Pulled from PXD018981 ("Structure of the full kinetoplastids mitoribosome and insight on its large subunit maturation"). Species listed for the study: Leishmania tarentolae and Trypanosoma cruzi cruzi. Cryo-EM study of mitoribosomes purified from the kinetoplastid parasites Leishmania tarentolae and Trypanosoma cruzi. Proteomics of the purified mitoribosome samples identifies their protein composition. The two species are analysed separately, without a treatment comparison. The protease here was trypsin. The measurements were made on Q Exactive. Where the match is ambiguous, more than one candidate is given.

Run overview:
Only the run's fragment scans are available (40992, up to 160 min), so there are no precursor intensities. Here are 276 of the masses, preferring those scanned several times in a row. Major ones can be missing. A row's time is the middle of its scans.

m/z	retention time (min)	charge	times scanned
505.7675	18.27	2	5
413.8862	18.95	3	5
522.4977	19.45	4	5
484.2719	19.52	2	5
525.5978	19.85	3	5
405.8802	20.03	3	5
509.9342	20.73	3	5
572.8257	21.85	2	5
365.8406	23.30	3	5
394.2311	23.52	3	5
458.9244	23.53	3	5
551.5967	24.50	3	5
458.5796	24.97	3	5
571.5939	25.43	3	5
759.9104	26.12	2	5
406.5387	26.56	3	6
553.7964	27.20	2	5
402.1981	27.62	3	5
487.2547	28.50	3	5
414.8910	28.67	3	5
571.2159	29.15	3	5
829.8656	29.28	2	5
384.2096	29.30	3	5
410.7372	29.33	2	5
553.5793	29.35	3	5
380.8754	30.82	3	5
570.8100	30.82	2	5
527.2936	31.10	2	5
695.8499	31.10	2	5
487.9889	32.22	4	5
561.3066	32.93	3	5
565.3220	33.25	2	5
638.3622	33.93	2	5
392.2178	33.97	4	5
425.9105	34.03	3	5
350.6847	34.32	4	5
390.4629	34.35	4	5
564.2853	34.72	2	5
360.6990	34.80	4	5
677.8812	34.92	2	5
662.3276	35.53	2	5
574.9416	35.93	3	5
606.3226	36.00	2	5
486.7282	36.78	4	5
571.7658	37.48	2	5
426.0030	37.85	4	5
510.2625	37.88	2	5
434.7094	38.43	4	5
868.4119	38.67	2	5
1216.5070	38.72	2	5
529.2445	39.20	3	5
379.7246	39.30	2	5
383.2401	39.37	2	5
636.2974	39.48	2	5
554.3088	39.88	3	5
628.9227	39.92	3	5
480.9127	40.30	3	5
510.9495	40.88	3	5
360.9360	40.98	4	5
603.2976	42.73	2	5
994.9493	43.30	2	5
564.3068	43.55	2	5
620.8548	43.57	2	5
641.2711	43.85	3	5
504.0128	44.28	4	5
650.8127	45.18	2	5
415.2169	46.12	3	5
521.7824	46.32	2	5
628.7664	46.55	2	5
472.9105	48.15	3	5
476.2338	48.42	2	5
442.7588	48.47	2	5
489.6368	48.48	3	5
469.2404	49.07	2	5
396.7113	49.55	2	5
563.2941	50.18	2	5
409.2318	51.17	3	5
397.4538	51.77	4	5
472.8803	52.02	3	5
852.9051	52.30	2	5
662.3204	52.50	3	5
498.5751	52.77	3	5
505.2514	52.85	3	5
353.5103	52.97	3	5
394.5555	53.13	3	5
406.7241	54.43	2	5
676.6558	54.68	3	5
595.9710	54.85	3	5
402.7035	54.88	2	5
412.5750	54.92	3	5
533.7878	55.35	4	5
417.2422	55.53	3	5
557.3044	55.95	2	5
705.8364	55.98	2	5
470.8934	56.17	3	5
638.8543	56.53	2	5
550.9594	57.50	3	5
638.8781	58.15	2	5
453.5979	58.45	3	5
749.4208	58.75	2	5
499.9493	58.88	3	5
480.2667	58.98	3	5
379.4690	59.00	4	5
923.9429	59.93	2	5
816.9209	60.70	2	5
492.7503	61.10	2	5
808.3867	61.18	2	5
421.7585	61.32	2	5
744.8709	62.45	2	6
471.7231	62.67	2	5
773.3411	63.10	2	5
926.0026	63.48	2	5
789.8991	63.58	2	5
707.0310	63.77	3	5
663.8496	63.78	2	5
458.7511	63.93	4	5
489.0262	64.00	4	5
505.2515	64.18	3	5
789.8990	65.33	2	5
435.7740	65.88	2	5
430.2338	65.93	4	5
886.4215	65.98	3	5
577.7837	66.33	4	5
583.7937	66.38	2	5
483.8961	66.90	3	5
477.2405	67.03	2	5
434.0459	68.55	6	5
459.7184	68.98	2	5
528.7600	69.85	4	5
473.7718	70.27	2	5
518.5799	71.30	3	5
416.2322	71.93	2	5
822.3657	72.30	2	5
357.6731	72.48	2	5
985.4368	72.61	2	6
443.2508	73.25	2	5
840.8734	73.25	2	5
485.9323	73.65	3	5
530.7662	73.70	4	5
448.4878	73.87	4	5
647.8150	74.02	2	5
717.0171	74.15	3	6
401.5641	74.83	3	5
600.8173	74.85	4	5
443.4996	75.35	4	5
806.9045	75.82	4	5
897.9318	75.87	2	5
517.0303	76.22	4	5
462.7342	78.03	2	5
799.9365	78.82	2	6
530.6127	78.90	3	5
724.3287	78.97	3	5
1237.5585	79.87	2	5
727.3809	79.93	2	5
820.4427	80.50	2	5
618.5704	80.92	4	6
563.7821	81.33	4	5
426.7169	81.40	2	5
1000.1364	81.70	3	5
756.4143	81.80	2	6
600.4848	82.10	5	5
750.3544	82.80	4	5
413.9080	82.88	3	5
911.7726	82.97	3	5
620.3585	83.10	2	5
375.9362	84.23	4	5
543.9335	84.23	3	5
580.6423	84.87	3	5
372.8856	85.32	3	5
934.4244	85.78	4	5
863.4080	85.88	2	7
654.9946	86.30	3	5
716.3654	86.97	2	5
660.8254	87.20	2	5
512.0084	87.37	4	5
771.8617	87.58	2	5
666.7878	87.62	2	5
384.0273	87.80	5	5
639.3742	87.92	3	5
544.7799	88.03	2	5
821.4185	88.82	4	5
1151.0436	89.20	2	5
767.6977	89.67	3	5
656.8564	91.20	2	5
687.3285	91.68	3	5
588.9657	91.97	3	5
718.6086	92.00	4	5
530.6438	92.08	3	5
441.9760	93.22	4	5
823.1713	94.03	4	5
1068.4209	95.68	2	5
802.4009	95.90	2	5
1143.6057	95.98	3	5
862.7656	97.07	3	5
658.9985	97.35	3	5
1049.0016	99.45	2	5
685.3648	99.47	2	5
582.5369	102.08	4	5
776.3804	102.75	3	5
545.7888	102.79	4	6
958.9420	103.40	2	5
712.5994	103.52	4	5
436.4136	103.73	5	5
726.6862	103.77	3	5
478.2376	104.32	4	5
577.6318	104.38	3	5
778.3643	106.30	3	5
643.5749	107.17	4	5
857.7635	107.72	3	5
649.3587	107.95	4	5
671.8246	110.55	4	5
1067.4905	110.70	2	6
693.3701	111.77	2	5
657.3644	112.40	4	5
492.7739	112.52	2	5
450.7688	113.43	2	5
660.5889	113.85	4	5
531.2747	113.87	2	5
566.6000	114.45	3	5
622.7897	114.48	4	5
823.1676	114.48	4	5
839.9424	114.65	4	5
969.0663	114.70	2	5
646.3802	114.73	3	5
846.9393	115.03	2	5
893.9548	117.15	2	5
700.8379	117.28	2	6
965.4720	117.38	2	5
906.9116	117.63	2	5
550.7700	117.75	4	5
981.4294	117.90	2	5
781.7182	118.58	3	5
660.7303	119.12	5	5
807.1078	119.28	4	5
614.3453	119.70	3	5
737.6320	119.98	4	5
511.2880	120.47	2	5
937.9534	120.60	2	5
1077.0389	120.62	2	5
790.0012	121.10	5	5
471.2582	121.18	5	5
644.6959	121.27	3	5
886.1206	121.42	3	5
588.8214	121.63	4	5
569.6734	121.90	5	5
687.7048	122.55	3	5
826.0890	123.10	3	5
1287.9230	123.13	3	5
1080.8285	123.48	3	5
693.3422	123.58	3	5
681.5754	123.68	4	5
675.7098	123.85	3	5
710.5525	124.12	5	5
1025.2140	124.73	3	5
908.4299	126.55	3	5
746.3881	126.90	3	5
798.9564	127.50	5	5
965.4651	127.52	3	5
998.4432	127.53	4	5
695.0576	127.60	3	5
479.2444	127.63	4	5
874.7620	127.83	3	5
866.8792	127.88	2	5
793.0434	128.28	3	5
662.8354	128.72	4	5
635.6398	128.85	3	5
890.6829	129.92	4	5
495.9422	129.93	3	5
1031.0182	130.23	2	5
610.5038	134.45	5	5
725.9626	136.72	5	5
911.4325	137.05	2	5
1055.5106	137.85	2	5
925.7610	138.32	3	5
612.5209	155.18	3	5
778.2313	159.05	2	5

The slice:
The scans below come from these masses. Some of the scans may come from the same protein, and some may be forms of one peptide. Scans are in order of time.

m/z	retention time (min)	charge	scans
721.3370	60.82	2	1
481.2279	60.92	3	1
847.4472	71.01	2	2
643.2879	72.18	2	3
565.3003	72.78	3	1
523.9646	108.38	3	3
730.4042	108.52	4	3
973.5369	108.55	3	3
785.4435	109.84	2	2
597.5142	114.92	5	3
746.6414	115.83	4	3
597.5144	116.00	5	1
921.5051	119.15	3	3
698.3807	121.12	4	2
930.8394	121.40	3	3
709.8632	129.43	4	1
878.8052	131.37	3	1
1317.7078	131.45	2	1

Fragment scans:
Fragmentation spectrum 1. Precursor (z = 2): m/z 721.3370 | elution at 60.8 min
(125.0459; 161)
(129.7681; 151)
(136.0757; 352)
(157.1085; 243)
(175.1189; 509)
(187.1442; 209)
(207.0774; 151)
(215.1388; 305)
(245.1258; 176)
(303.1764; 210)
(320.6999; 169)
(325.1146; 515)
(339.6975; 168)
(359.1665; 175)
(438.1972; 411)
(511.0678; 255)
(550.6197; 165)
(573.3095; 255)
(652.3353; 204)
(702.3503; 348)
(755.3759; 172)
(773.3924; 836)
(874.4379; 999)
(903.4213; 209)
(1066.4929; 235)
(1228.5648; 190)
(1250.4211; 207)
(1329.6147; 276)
Best hit: RAAAC(cam)EMLYGGSR (90%)
From: Uncharacterized protein (LtaPh_1911500, A0A640KEZ5)
Peak identities:
136.0757 Imm-Y
157.1085 y1-H2O
175.1189 y1
245.1258 y2-NH3
359.1665 y4-NH3
652.3353 y6
903.4213 b8
1066.4929 b9

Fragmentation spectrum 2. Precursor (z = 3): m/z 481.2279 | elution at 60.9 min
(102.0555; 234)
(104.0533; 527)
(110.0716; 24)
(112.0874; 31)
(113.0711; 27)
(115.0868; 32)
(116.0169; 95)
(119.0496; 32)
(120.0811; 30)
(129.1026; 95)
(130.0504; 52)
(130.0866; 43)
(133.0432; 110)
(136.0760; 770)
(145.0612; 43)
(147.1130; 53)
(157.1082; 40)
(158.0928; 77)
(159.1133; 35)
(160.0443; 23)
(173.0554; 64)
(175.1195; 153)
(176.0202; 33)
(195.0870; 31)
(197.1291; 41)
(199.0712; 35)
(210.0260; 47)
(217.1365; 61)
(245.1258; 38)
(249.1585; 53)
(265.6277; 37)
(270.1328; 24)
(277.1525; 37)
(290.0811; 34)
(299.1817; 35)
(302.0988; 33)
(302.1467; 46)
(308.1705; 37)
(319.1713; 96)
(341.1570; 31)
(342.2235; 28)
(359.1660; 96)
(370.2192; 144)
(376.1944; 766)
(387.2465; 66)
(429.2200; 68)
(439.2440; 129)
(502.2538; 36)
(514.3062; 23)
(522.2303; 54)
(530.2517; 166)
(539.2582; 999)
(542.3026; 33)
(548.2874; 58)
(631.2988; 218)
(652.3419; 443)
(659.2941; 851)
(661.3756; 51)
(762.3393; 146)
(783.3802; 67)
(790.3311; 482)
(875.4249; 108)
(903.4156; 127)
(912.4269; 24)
The same neutral mass as scan 1, in a different charge state and at about the same time. Shared peaks include that scan's b8, y1 and y6.
Best hit: RAAAC(cam)EMLYGGSR (99%)
From: Uncharacterized protein (LtaPh_1911500, A0A640KEZ5)
Peak identities:
102.0555 Imm-E
104.0533 Imm-M
112.0874 Imm-R-NH3
133.0432 Imm-C(cam)
136.0760 Imm-Y
145.0612 int GS
157.1082 y1-H2O
158.0928 y1-NH3
175.1195 y1
245.1258 y2-NH3
249.1585 int LY-CO
265.6277 b5++
270.1328 y5++
277.1525 int LY
290.0811 int C(cam)E
299.1817 b3
302.1467 y3-NH3
319.1713 y3
342.2235 a4
359.1660 y4-NH3
370.2192 b4
376.1944 y4
502.2538 a5
522.2303 y5-NH3
530.2517 b5
539.2582 y5
631.2988 a6
652.3419 y6
659.2941 b6
762.3393 a7
783.3802 y7
790.3311 b7
875.4249 a8
903.4156 b8
912.4269 y8

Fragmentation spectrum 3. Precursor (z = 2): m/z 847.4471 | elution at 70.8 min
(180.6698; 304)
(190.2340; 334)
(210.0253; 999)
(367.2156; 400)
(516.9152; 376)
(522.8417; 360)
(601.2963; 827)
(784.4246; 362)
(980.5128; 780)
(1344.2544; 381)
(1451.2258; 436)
Best hit: IRSEDLPPPSLNAER (60%)
From: Uncharacterized protein (LtaPh_1911500, A0A640KEZ5), if the peptide is right
Peak identities:
601.2963 b5
980.5128 y9

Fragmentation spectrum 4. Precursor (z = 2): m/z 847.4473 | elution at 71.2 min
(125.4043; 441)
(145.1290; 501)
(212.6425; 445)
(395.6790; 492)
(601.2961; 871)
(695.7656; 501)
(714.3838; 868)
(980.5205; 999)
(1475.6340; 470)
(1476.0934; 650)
Best hit: IRSEDLPPPSLNAER (60%)
From: Uncharacterized protein (LtaPh_1911500, A0A640KEZ5), if the peptide is right
Peak identities:
601.2961 b5
714.3838 b6
980.5205 y9

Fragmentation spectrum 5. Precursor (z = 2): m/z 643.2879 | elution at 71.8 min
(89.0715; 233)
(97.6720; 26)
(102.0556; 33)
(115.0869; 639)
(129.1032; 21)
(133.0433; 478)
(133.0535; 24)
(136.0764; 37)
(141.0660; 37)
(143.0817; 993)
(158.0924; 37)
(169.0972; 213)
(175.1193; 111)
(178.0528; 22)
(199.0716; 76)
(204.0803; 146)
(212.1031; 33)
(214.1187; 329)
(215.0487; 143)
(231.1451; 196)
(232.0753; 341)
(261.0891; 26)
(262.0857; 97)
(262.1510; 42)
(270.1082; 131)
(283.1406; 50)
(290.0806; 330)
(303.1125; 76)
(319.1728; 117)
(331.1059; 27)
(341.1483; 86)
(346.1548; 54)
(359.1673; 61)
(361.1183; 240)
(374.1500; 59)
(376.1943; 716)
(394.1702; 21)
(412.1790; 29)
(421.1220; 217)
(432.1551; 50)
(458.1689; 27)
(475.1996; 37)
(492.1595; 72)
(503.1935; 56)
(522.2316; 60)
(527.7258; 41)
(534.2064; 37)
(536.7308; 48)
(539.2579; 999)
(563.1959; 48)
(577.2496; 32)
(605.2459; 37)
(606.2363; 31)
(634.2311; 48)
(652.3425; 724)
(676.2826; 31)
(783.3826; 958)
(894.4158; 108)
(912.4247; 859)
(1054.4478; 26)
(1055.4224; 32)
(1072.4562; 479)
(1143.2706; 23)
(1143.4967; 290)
Against scan 2, this peptide measures about 156.10 Da lighter. Recurring here: scan 2's y1, y3, y4, y5, y6, y7 and y8. Moved by the same mass: scan 2's b3 to 143.0817 (b2 here), b4 to 214.1187 (b3 here), b5 to 374.1500 (b4 here), b6 to 503.1935 (b5 here), b7 to 634.2311 (b6 here).
Best hit: AAAC(cam)EMLYGGSR (99%)
From: Uncharacterized protein (LtaPh_1911500, A0A640KEZ5)
Peak identities:
102.0556 Imm-E
115.0869 a2
133.0433 Imm-C(cam)
136.0764 Imm-Y
143.0817 b2
158.0924 y1-NH3
175.1193 y1
204.0803 int AC(cam)-CO
214.1187 b3
232.0753 int AC(cam)
261.0891 int EM
262.0857 int C(cam)E-CO
262.1510 y2
290.0806 int C(cam)E
303.1125 int AAC(cam)
319.1728 y3
346.1548 a4
359.1673 y4-NH3
361.1183 int AC(cam)E
374.1500 b4
376.1943 y4
421.1220 int C(cam)EM
432.1551 int AAC(cam)E
475.1996 a5
492.1595 int AC(cam)EM
503.1935 b5
522.2316 y5-NH3
527.7258 y9-H2O++
534.2064 int C(cam)EML
536.7308 y9++
539.2579 y5
606.2363 a6
634.2311 b6
652.3425 y6
783.3826 y7
894.4158 y8-H2O
912.4247 y8
1054.4478 y9-H2O
1055.4224 y9-NH3
1072.4562 y9
1143.4967 y10

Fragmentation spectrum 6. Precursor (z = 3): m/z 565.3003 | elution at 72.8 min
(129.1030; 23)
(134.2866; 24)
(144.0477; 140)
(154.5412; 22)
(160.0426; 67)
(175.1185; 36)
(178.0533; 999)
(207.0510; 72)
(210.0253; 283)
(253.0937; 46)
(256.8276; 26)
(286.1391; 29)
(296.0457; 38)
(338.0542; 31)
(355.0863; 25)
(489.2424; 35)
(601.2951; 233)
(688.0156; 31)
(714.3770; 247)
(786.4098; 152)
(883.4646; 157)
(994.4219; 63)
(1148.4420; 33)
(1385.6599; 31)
Best hit: IRSEDLPPPSLNAER (90%)
From: Uncharacterized protein (LtaPh_1911500, A0A640KEZ5)
Peak identities:
175.1185 y1
489.2424 y4
601.2951 b5
714.3770 b6
786.4098 y7
883.4646 y8

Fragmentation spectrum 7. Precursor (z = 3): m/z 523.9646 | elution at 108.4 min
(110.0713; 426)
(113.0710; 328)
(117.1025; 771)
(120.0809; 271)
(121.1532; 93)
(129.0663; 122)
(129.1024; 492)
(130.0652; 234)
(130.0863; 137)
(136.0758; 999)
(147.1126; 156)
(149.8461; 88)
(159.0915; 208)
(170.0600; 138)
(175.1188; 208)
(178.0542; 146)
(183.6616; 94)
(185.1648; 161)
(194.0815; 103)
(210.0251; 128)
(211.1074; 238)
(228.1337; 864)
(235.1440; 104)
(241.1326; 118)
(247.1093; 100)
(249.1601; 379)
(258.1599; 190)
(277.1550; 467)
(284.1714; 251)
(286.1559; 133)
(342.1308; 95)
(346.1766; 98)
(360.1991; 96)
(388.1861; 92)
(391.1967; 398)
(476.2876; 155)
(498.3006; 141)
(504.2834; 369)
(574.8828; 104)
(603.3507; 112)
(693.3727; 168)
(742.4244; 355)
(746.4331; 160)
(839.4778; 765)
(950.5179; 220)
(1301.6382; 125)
Best hit: VQYLVQPPFTLHK (99%)
From: Uncharacterized protein (LtaPh_1911500, A0A640KEZ5)
Peak identities:
110.0713 Imm-H
120.0809 Imm-F
129.1024 y1-H2O
130.0863 y1-NH3
136.0758 Imm-Y
147.1126 y1
211.1074 b2-NH3
228.1337 b2
249.1601 int YL-CO
277.1550 int YL
284.1714 y2
346.1766 int PFT
391.1967 b3
476.2876 a4
498.3006 y4
504.2834 b4
603.3507 b5
693.3727 int PPFTLH
742.4244 y6
839.4778 y7
950.5179 y8-NH3

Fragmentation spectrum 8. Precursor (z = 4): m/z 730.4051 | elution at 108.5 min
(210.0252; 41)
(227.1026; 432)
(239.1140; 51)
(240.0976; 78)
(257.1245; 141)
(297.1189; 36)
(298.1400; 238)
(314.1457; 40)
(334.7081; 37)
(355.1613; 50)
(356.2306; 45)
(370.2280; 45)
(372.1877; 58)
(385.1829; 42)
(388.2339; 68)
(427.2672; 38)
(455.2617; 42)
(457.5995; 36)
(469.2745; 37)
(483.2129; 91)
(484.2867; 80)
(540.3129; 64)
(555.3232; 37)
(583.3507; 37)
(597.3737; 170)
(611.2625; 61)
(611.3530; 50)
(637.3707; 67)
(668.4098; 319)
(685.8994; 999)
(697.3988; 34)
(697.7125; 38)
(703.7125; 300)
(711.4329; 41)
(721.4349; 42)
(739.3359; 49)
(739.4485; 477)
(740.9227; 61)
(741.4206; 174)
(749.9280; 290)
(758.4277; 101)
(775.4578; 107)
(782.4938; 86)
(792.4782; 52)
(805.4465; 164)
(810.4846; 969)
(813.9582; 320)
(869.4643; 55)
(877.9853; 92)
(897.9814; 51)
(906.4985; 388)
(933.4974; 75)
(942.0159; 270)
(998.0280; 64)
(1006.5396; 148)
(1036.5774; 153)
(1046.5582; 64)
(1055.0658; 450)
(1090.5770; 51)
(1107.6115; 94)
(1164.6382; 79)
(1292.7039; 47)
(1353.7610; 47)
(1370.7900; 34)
Best hit: KAGVGALAAAPEAGQQQPSNALLPYALRR (99%)
From: Uncharacterized protein (LtaPh_1911500, A0A640KEZ5)
Peak identities:
227.1026 int PE
257.1245 int QQ
298.1400 int APE
314.1457 int GQQ
334.7081 b8++
355.1613 int PEAG
356.2306 b4
370.2280 b9++
385.1829 int QQQ
388.2339 y6++
457.5995 y12+++
484.2867 b6
597.3737 b7
637.3707 y11++
668.4098 b8
685.8994 y12++
703.7125 y19+++
721.4349 b9-H2O
739.4485 b9
740.9227 y13-H2O++
741.4206 y13-NH3++
749.9280 y13++
758.4277 y6-NH3
775.4578 y6
782.4938 a10
792.4782 b10-H2O
805.4465 y14-NH3++
810.4846 b10
813.9582 y14++
877.9853 y15++
897.9814 y16-NH3++
906.4985 y16++
933.4974 y17-NH3++
942.0159 y17++
998.0280 y18-NH3++
1006.5396 y18++
1036.5774 b12
1046.5582 y19-NH3++
1055.0658 y19++
1090.5770 y20++
1107.6115 b13
1164.6382 b14
1292.7039 b15
1353.7610 y12-NH3
1370.7900 y12

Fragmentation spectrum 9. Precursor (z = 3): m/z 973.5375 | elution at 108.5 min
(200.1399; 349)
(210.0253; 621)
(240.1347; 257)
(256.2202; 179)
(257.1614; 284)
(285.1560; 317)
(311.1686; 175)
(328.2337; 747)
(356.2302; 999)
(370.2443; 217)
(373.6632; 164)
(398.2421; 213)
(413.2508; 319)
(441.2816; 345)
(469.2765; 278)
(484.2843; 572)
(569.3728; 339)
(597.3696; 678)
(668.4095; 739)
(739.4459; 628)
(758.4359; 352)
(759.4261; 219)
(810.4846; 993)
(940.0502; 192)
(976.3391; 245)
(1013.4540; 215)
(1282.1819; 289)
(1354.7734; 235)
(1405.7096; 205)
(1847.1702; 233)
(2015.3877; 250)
The same neutral mass as scan 8, at another charge and at about the same time. The peaks in common include that scan's b4, b6, b7, b8, b9 and b10.
Best hit: KAGVGALAAAPEAGQQQPSNALLPYALRR (85%)
From: Uncharacterized protein (LtaPh_1911500, A0A640KEZ5)
Peak identities:
200.1399 b2
240.1347 b3-NH3
257.1614 b3
285.1560 int AGVG
328.2337 a4
356.2302 b4
413.2508 b5
484.2843 b6
597.3696 b7
668.4095 b8
739.4459 b9
758.4359 y6-NH3
810.4846 b10
1282.1819 y25++

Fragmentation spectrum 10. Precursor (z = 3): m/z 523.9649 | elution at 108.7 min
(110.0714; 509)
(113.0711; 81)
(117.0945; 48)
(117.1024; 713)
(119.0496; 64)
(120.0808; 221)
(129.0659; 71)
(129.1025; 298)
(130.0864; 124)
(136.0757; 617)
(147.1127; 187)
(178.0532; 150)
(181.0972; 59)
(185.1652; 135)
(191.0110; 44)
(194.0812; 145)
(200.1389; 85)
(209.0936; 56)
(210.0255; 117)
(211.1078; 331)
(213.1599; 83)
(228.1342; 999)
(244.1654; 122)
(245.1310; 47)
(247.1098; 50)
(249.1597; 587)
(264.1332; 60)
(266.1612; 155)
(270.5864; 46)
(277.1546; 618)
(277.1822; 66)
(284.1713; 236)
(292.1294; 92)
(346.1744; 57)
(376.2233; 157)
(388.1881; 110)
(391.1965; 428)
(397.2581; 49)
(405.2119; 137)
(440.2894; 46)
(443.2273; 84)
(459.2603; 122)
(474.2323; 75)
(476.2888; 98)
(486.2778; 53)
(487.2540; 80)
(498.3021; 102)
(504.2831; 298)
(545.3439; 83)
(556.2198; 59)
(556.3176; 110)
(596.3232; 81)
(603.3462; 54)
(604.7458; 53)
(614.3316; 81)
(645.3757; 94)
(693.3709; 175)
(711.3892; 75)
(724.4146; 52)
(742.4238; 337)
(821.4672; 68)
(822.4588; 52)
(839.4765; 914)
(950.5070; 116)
Same precursor as scan 7 and at about the same time. Shared peaks include scan 7's b3, b4, b5, y1, y2, y4, y6 and y7.
Best hit: VQYLVQPPFTLHK (99%)
From: Uncharacterized protein (LtaPh_1911500, A0A640KEZ5)
Peak identities:
110.0714 Imm-H
120.0808 Imm-F
129.1025 y1-H2O
130.0864 y1-NH3
136.0757 Imm-Y
147.1127 y1
185.1652 int LV-CO
200.1389 a2
211.1078 b2-NH3
213.1599 int LV
228.1342 b2
249.1597 int YL-CO
264.1332 int QY-CO
266.1612 y2-H2O
277.1546 int YL
284.1713 y2
292.1294 int QY
346.1744 int PFT
376.2233 int YLV
391.1965 b3
397.2581 y3
405.2119 int QYL
443.2273 int PPFT
459.2603 int PFTL
476.2888 a4
487.2540 b4-NH3
498.3021 y4
504.2831 b4
603.3462 b5
645.3757 y5
693.3709 int PPFTLH
724.4146 y6-H2O
742.4238 y6
821.4672 y7-H2O
822.4588 y7-NH3
839.4765 y7
950.5070 y8-NH3

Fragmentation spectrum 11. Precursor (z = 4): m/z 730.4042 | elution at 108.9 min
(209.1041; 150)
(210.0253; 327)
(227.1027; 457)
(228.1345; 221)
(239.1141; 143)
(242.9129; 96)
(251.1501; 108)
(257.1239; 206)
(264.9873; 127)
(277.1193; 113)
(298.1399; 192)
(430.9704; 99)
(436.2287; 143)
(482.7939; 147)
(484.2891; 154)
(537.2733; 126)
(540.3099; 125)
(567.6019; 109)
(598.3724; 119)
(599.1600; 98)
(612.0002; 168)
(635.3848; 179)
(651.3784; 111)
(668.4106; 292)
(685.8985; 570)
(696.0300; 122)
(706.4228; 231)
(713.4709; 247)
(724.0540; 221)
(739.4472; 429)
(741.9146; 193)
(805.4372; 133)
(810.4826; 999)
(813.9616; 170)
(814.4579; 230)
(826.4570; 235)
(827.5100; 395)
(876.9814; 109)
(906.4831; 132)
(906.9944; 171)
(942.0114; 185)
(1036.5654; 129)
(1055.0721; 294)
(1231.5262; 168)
The same neutral mass as scan 9, in a different charge state and at about the same time. The peaks in common include that scan's b6, b8, b9 and b10.
Best hit: KAGVGALAAAPEAGQQQPSNALLPYALRR (90%)
From: Uncharacterized protein (LtaPh_1911500, A0A640KEZ5)
Peak identities:
228.1345 int AGV
257.1239 int AGQ
298.1399 int APE
484.2891 b6
651.3784 b8-NH3
668.4106 b8
685.8985 y12++
739.4472 b9
805.4372 y14-NH3++
810.4826 b10
813.9616 y14++
814.4579 y14++ isotope
906.4831 y16++
942.0114 y17++
1036.5654 b12
1055.0721 y19++

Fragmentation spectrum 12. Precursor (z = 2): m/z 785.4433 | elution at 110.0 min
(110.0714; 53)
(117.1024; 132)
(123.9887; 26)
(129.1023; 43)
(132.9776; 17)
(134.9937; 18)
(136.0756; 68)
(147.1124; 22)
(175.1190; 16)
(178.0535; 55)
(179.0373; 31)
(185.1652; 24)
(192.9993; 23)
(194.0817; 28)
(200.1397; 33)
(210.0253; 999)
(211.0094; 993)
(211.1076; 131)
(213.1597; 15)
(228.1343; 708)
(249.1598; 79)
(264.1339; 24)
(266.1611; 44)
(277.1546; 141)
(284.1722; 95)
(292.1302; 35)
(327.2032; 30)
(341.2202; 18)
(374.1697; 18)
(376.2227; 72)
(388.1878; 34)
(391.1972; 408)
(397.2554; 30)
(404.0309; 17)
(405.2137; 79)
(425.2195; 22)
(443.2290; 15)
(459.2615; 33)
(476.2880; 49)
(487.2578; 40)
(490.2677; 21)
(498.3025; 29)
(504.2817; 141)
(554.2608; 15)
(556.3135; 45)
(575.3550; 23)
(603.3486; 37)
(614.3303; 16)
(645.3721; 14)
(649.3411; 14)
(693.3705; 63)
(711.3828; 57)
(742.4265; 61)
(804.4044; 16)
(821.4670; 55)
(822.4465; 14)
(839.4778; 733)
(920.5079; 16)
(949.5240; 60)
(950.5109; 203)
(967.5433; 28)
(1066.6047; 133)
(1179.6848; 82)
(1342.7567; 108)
The same neutral mass as scan 7, at another charge, but 2 min later. Shared peaks include that scan's b3, b4, b5, y1, y2, y4, y6 and y7.
Best hit: VQYLVQPPFTLHK (99%)
From: Uncharacterized protein (LtaPh_1911500, A0A640KEZ5)
Peak identities:
110.0714 Imm-H
129.1023 y1-H2O
136.0756 Imm-Y
147.1124 y1
185.1652 int LV-CO
200.1397 a2
211.1076 b2-NH3
213.1597 int LV
228.1343 b2
249.1598 int YL-CO
264.1339 int QY-CO
266.1611 y2-H2O
277.1546 int YL
284.1722 y2
292.1302 int QY
341.2202 int LVQ
374.1697 b3-NH3
376.2227 int YLV
391.1972 b3
397.2554 y3
405.2137 int QYL
443.2290 int PPFT
459.2615 int PFTL
476.2880 a4
487.2578 b4-NH3
498.3025 y4
504.2817 b4
556.3135 int PPFTL
575.3550 a5
603.3486 b5
645.3721 y5
693.3705 int PPFTLH
742.4265 y6
821.4670 y7-H2O
822.4465 y7-NH3
839.4778 y7
949.5240 y8-H2O
950.5109 y8-NH3
967.5433 y8
1066.6047 y9
1179.6848 y10
1342.7567 y11

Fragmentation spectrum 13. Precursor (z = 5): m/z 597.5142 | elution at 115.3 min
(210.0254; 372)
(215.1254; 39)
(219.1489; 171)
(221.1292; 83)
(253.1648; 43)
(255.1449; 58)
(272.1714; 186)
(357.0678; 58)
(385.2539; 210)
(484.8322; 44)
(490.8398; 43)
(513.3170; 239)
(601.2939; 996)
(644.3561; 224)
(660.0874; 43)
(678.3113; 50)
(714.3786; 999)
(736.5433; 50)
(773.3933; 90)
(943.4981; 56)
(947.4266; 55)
Best hit: IRSEDLPPPSLNAERHDLGLEMQLPR (90%)
From: Uncharacterized protein (LtaPh_1911500, A0A640KEZ5)
Peak identities:
253.1648 b2-NH3
255.1449 y2-NH3
272.1714 y2
385.2539 y3
513.3170 y4
601.2939 b5
644.3561 y5
714.3786 b6
773.3933 y6
943.4981 y8

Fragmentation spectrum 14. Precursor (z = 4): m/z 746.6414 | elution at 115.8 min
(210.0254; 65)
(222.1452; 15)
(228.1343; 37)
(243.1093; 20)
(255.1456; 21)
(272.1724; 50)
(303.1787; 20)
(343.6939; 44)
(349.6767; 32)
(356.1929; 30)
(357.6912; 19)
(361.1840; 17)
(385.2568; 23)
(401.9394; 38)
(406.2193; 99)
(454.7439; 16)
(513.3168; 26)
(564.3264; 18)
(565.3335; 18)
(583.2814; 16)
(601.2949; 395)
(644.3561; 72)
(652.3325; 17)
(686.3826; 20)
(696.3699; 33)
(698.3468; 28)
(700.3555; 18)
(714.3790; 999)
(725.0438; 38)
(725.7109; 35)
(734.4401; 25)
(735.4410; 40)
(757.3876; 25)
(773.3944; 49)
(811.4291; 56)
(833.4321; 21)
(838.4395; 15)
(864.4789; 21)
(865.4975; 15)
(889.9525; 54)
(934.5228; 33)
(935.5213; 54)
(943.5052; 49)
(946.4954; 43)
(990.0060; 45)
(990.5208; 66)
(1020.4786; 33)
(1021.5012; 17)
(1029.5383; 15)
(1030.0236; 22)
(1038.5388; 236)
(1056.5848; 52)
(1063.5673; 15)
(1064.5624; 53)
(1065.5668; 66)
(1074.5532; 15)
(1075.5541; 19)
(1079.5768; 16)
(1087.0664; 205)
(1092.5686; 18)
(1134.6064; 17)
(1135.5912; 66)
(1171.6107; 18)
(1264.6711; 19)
Same neutral mass as scan 13, in a different charge state. Shared peaks include scan 13's b5, b6, y2, y3, y4, y5, y6 and y8.
Best hit: IRSEDLPPPSLNAERHDLGLEMQLPR (99%)
From: Uncharacterized protein (LtaPh_1911500, A0A640KEZ5)
Peak identities:
228.1343 int LN
255.1456 y2-NH3
272.1724 y2
357.6912 b6++
385.2568 y3
406.2193 b7++
454.7439 b8++
513.3168 y4
583.2814 b5-H2O
601.2949 b5
644.3561 y5
686.3826 a6
696.3699 b6-H2O
714.3790 b6
725.0438 y19+++
757.3876 y20+++
773.3944 y6
811.4291 b7
833.4321 y22+++
838.4395 b15++
889.9525 y15++
943.5052 y8
946.4954 y16++
990.0060 y17++
1029.5383 y18-H2O++
1030.0236 y18-NH3++
1038.5388 y18++
1056.5848 y9
1074.5532 b10-H2O
1075.5541 b10-NH3
1087.0664 y19++
1092.5686 b10
1135.5912 y20++
1171.6107 y10

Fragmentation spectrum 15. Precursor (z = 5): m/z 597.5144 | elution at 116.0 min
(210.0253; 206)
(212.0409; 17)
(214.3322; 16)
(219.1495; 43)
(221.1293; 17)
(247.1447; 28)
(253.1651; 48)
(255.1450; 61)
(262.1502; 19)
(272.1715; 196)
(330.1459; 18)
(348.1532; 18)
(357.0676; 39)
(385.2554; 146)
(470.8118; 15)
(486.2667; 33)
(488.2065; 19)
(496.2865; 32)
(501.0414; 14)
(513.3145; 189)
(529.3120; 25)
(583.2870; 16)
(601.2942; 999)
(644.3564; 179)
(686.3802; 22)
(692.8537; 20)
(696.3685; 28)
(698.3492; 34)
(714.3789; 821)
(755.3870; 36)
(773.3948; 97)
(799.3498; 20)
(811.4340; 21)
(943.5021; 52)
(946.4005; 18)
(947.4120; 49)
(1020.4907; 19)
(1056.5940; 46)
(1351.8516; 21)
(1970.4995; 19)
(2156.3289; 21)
Same neutral mass as scan 14, at another charge and at about the same time. Shared peaks include that scan's b7, y2, y3, y4, y5, y6, y8 and y9.
Best hit: IRSEDLPPPSLNAERHDLGLEMQLPR (90%)
From: Uncharacterized protein (LtaPh_1911500, A0A640KEZ5)
Peak identities:
253.1651 b2-NH3
255.1450 y2-NH3
272.1715 y2
385.2554 y3
486.2667 b4
488.2065 int RSED
496.2865 y4-NH3
513.3145 y4
583.2870 b5-H2O
601.2942 b5
644.3564 y5
686.3802 a6
696.3685 b6-H2O
714.3789 b6
755.3870 y6-H2O
773.3948 y6
811.4340 b7
943.5021 y8
1056.5940 y9

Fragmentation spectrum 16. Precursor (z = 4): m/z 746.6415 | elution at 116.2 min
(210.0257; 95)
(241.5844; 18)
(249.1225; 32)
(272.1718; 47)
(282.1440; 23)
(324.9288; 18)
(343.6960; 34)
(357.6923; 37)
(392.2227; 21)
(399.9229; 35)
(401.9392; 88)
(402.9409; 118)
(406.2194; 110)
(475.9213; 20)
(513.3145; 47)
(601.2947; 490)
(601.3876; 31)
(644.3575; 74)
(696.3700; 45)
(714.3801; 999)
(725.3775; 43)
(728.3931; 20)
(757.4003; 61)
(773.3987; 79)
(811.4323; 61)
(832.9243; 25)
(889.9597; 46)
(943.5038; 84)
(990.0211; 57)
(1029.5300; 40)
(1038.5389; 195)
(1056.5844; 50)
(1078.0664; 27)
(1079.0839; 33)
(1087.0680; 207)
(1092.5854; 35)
The same precursor as scan 14 and at about the same time. The peaks in common include scan 14's y6, y8, y9, y15++, y17++, y18++, y19++ and y20+++.
Best hit: IRSEDLPPPSLNAERHDLGLEMQLPR (99%)
From: Uncharacterized protein (LtaPh_1911500, A0A640KEZ5)
Peak identities:
272.1718 y2
282.1440 int PPS
357.6923 b6++
406.2194 b7++
513.3145 y4
601.2947 b5
644.3575 y5
696.3700 b6-H2O
714.3801 b6
757.4003 y20+++
773.3987 y6
811.4323 b7
832.9243 y14++
889.9597 y15++
943.5038 y8
990.0211 y17++
1029.5300 y18-H2O++
1038.5389 y18++
1056.5844 y9
1078.0664 y19-H2O++
1087.0680 y19++

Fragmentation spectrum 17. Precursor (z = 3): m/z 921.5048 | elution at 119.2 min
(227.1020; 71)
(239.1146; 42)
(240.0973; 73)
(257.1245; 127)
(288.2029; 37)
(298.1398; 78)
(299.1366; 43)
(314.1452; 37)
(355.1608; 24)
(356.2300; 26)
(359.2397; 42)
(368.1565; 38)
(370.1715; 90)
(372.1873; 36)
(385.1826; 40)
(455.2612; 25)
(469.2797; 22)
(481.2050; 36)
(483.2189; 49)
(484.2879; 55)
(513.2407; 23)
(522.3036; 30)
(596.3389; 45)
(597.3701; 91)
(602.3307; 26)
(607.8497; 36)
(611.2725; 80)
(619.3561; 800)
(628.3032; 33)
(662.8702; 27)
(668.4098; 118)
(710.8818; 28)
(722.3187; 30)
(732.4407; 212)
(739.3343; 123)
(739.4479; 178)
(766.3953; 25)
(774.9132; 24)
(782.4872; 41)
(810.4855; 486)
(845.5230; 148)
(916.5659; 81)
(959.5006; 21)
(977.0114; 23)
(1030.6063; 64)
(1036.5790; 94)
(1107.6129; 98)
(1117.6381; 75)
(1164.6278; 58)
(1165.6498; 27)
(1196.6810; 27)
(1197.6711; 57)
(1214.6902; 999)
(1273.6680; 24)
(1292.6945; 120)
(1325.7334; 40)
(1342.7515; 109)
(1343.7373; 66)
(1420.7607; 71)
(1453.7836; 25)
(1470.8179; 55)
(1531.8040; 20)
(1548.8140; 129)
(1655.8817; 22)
Relative to scan 11, this peptide measures about 156.10 Da lighter. Shared peaks include that scan's b6, b8, b9, b10 and b12. Shifted by that mass, divided by the ion's charge: that scan's y12++ to 607.8497 (y11++ here), y19++ to 977.0114 (y18++ here).
Best hit: KAGVGALAAAPEAGQQQPSNALLPYALR (99%)
From: Uncharacterized protein (LtaPh_1911500, A0A640KEZ5)
Peak identities:
227.1020 int PE
257.1245 int QQ
288.2029 y2
298.1398 int APE
299.1366 int PSN
314.1452 int GQQ
355.1608 int PEAG
356.2300 b4
359.2397 y3
370.1715 int PSNA
385.1826 int QQQ
483.2189 int PEAGQ
484.2879 b6
522.3036 y4
596.3389 int PSNALL
597.3701 b7
602.3307 y5-NH3
607.8497 y11++
619.3561 y5
662.8702 y12-H2O++
668.4098 b8
710.8818 b16++
732.4407 y6
739.4479 b9
766.3953 b17-NH3++
774.9132 b17++
782.4872 a10
810.4855 b10
845.5230 y7
916.5659 y8
959.5006 b21++
977.0114 y18++
1030.6063 y9
1036.5790 b12
1107.6129 b13
1117.6381 y10
1164.6278 b14
1196.6810 y11-H2O
1197.6711 y11-NH3
1214.6902 y11
1273.6680 y26-NH3++
1292.6945 b15
1325.7334 y12-NH3
1342.7515 y12
1420.7607 b16
1453.7836 y13-NH3
1470.8179 y13
1531.8040 b17-NH3
1548.8140 b17
1655.8817 y15

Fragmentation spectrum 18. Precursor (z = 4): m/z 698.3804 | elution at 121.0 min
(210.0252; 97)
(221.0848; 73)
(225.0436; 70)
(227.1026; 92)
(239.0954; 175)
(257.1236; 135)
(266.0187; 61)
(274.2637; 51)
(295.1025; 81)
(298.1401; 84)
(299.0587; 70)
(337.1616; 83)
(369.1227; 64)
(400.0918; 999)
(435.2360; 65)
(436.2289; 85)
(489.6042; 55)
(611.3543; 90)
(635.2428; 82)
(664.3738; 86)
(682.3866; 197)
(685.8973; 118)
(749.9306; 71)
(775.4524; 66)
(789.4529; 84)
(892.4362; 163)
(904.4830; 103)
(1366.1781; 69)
Compared with scan 11, the neutral mass is about 128.10 Da lighter. Shared peaks include scan 11's y12++. Moved by the same mass, divided by the ion's charge: that scan's b9 to 611.3543 (b8 here), b10 to 682.3866 (b9 here), y14++ to 749.9306 (y13++ here).
Best hit: AGVGALAAAPEAGQQQPSNALLPYALRR (60%)
From: Uncharacterized protein (LtaPh_1911500, A0A640KEZ5), if the peptide is right
Peak identities:
611.3543 b8
664.3738 b9-H2O
682.3866 b9
685.8973 y12++
749.9306 y13++
775.4524 y6

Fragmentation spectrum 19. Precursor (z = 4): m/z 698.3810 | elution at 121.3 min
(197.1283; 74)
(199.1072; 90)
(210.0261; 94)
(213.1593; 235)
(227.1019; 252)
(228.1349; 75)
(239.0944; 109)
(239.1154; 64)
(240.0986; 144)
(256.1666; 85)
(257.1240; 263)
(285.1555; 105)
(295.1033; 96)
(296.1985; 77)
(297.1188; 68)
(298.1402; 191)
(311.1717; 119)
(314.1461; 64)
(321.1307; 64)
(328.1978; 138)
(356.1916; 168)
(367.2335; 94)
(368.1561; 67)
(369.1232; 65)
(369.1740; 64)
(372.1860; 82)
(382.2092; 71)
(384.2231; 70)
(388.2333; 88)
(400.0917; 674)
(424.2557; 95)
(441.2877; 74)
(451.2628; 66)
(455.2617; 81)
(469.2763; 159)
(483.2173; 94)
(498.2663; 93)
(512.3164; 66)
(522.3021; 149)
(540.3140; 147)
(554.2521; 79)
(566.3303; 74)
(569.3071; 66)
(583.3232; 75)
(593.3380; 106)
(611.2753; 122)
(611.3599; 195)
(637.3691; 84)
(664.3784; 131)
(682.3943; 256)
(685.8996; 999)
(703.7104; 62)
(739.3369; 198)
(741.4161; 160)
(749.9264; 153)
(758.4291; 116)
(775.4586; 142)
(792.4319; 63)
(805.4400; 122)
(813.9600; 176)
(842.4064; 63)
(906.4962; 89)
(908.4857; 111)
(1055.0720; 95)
Against scan 11, this peptide measures about 128.09 Da lighter. Shared peaks include scan 11's y12++, y14++, y16++ and y19++. Shifted by that mass: that scan's b6 to 356.1916 (b5 here), b8 to 540.3140 (b7 here), b9 to 611.3599 (b8 here), b10 to 682.3943 (b9 here), b12 to 908.4857 (b11 here).
Best hit: AGVGALAAAPEAGQQQPSNALLPYALRR (99%)
From: Uncharacterized protein (LtaPh_1911500, A0A640KEZ5)
Peak identities:
199.1072 int PE-CO
227.1019 int PE
228.1349 b3
256.1666 int ALA
257.1240 int QQ
285.1555 b4
298.1402 int APE
311.1717 int AAAP
314.1461 int GQQ
328.1978 a5
356.1916 b5
388.2333 y6++
451.2628 b6-H2O
469.2763 b6
483.2173 int PEAGQ
512.3164 a7
522.3021 b7-H2O
540.3140 b7
593.3380 b8-H2O
611.2753 int PEAGQQ
611.3599 b8
637.3691 y11++
664.3784 b9-H2O
682.3943 b9
685.8996 y12++
703.7104 y19+++
741.4161 y13-NH3++
749.9264 y13++
758.4291 y6-NH3
775.4586 y6
805.4400 y14-NH3++
813.9600 y14++
906.4962 y16++
908.4857 b11
1055.0720 y19++

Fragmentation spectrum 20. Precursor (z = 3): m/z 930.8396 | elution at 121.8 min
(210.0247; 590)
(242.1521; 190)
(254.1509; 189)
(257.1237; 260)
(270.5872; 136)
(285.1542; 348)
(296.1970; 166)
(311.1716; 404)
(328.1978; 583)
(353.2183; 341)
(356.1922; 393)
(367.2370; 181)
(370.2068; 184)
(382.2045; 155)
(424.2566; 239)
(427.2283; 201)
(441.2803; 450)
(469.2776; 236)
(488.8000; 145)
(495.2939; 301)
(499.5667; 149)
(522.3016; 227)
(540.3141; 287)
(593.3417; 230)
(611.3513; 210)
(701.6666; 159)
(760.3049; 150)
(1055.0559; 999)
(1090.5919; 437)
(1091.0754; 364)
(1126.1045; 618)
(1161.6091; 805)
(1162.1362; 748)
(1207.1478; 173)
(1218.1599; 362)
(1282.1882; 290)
The same neutral mass as scan 19, at another charge and at about the same time. Shared peaks include scan 19's b4, b5, b6, b7, b8 and y19++.
Best hit: AGVGALAAAPEAGQQQPSNALLPYALRR (90%)
From: Uncharacterized protein (LtaPh_1911500, A0A640KEZ5)
Peak identities:
242.1521 int GAL
257.1237 int QQ
285.1542 b4
311.1716 int AAAP
328.1978 a5
356.1922 b5
441.2803 a6
469.2776 b6
522.3016 b7-H2O
540.3141 b7
593.3417 b8-H2O
611.3513 b8
1055.0559 y19++
1090.5919 y20++
1126.1045 y21++
1161.6091 y22++
1218.1599 y23++
1282.1882 y25++

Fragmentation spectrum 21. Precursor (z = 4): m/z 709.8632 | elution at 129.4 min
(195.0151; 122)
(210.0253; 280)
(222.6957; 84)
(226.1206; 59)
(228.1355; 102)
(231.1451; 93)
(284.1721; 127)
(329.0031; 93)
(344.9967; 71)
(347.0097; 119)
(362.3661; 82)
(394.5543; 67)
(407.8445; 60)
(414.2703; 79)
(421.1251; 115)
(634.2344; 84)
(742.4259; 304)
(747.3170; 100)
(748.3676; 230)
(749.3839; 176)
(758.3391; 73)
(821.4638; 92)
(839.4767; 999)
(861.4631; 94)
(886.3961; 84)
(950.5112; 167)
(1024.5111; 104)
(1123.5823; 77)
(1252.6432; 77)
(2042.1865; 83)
Against scan 10, this peptide measures about 1266.55 Da heavier. Recurring here: that scan's y2, y6 and y7.
Best hit: AAAC(cam)EMLYGGSRVQYLVQPPFTLHK (60%)
From: Uncharacterized protein (LtaPh_1911500, A0A640KEZ5), if the peptide is right
Peak identities:
226.1206 int QP
228.1355 int VQ
284.1721 y2
634.2344 b6
742.4259 y6
747.3170 b7
821.4638 y7-H2O
839.4767 y7
950.5112 y8-NH3

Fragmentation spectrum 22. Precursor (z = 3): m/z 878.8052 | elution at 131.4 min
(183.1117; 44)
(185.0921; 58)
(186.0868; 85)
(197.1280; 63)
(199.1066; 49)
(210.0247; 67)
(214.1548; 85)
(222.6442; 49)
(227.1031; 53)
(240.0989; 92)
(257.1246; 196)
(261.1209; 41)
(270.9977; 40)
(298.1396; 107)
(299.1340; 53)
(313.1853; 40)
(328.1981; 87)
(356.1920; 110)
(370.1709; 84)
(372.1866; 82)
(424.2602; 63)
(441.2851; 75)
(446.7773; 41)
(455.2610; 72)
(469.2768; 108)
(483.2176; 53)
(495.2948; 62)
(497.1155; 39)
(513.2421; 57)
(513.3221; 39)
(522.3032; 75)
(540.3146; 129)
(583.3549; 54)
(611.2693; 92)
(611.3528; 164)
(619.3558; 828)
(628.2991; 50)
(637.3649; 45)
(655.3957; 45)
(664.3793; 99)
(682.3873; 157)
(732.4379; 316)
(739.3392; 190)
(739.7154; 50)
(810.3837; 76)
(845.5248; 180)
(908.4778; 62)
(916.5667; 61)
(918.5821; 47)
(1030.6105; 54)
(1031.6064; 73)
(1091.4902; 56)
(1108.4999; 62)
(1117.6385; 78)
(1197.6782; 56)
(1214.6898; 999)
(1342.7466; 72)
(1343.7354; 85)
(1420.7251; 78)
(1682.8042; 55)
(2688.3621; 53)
Relative to scan 17, this peptide measures about 128.10 Da lighter. Recurring here: scan 17's y5, y6, y7, y8, y9, y10, y11 and y12. Moved by the same mass: scan 17's b6 to 356.1920 (b5 here), b7 to 469.2768 (b6 here), b8 to 540.3146 (b7 here), b9 to 611.3528 (b8 here), b10 to 682.3873 (b9 here).
Best hit: AGVGALAAAPEAGQQQPSNALLPYALR (99%)
From: Uncharacterized protein (LtaPh_1911500, A0A640KEZ5)
Peak identities:
185.0921 int PS
186.0868 int GQ
199.1066 int PE-CO
227.1031 int PE
257.1246 int QQ
261.1209 int PY
298.1396 int APE
299.1340 int PSN
313.1853 int GALA
328.1981 a5
356.1920 b5
370.1709 int PSNA
441.2851 a6
469.2768 b6
483.2176 int PEAGQ
522.3032 y4
540.3146 b7
583.3549 a8
611.3528 b8
619.3558 y5
664.3793 b9-H2O
682.3873 b9
732.4379 y6
845.5248 y7
908.4778 b11
916.5667 y8
1030.6105 y9
1117.6385 y10
1214.6898 y11
1342.7466 y12
1420.7251 b16

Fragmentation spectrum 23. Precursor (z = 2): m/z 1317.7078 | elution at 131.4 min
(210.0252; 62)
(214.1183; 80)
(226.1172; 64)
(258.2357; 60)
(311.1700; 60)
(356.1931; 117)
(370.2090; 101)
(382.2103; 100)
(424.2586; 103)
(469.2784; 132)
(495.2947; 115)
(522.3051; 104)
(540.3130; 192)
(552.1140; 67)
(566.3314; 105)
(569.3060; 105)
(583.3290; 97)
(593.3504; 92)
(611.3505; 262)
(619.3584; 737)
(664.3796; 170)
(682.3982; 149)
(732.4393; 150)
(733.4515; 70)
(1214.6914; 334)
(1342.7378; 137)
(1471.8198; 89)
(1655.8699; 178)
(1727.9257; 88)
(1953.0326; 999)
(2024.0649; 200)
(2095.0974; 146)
Same neutral mass as scan 22, in a different charge state and at about the same time. Shared peaks include that scan's b7, b8, b9, y4, y5, y6, y11 and y12.
Best hit: AGVGALAAAPEAGQQQPSNALLPYALR (90%)
From: Uncharacterized protein (LtaPh_1911500, A0A640KEZ5)
Peak identities:
214.1183 int GVG
226.1172 int QP
311.1700 int AAAP
356.1931 b5
469.2784 b6
522.3051 y4
540.3130 b7
593.3504 b8-H2O
611.3505 b8
619.3584 y5
664.3796 b9-H2O
682.3982 b9
732.4393 y6
1214.6914 y11
1342.7378 y12
1655.8699 y15
1953.0326 y18
2024.0649 y19
2095.0974 y20

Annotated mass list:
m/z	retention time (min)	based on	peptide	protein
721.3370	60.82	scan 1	RAAAC(cam)EMLYGGSR	Uncharacterized protein (A0A640KEZ5)
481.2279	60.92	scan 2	RAAAC(cam)EMLYGGSR	Uncharacterized protein (A0A640KEZ5)
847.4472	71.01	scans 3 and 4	IRSEDLPPPSLNAER (uncertain)	Uncharacterized protein (A0A640KEZ5), if the peptide is right
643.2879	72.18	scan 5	AAAC(cam)EMLYGGSR	Uncharacterized protein (A0A640KEZ5)
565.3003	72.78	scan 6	IRSEDLPPPSLNAER	Uncharacterized protein (A0A640KEZ5)
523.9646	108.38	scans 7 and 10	VQYLVQPPFTLHK	Uncharacterized protein (A0A640KEZ5)
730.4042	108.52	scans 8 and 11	KAGVGALAAAPEAGQQQPSNALLPYALRR	Uncharacterized protein (A0A640KEZ5)
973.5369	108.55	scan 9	KAGVGALAAAPEAGQQQPSNALLPYALRR	Uncharacterized protein (A0A640KEZ5)
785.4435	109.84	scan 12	VQYLVQPPFTLHK	Uncharacterized protein (A0A640KEZ5)
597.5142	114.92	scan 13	IRSEDLPPPSLNAERHDLGLEMQLPR	Uncharacterized protein (A0A640KEZ5)
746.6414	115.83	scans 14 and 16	IRSEDLPPPSLNAERHDLGLEMQLPR	Uncharacterized protein (A0A640KEZ5)
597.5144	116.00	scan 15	IRSEDLPPPSLNAERHDLGLEMQLPR	Uncharacterized protein (A0A640KEZ5)
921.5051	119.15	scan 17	KAGVGALAAAPEAGQQQPSNALLPYALR	Uncharacterized protein (A0A640KEZ5)
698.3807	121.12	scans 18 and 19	AGVGALAAAPEAGQQQPSNALLPYALRR	Uncharacterized protein (A0A640KEZ5)
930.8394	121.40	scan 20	AGVGALAAAPEAGQQQPSNALLPYALRR	Uncharacterized protein (A0A640KEZ5)
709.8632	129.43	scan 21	AAAC(cam)EMLYGGSRVQYLVQPPFTLHK (uncertain)	Uncharacterized protein (A0A640KEZ5), if the peptide is right
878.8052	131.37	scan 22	AGVGALAAAPEAGQQQPSNALLPYALR	Uncharacterized protein (A0A640KEZ5)
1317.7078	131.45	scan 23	AGVGALAAAPEAGQQQPSNALLPYALR	Uncharacterized protein (A0A640KEZ5)

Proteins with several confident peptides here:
- Scans 1, 2, 5, 6, 7, 8, 9, 10, 11, 12, 13, 14, 15, 16, 17, 19, 20, 22 and 23: 9 peptides of Uncharacterized protein (LtaPh_1911500, A0A640KEZ5). These scans cover residues 11-90 of its 150 residues. Scans 3, 4, 18 and 21 may belong here too.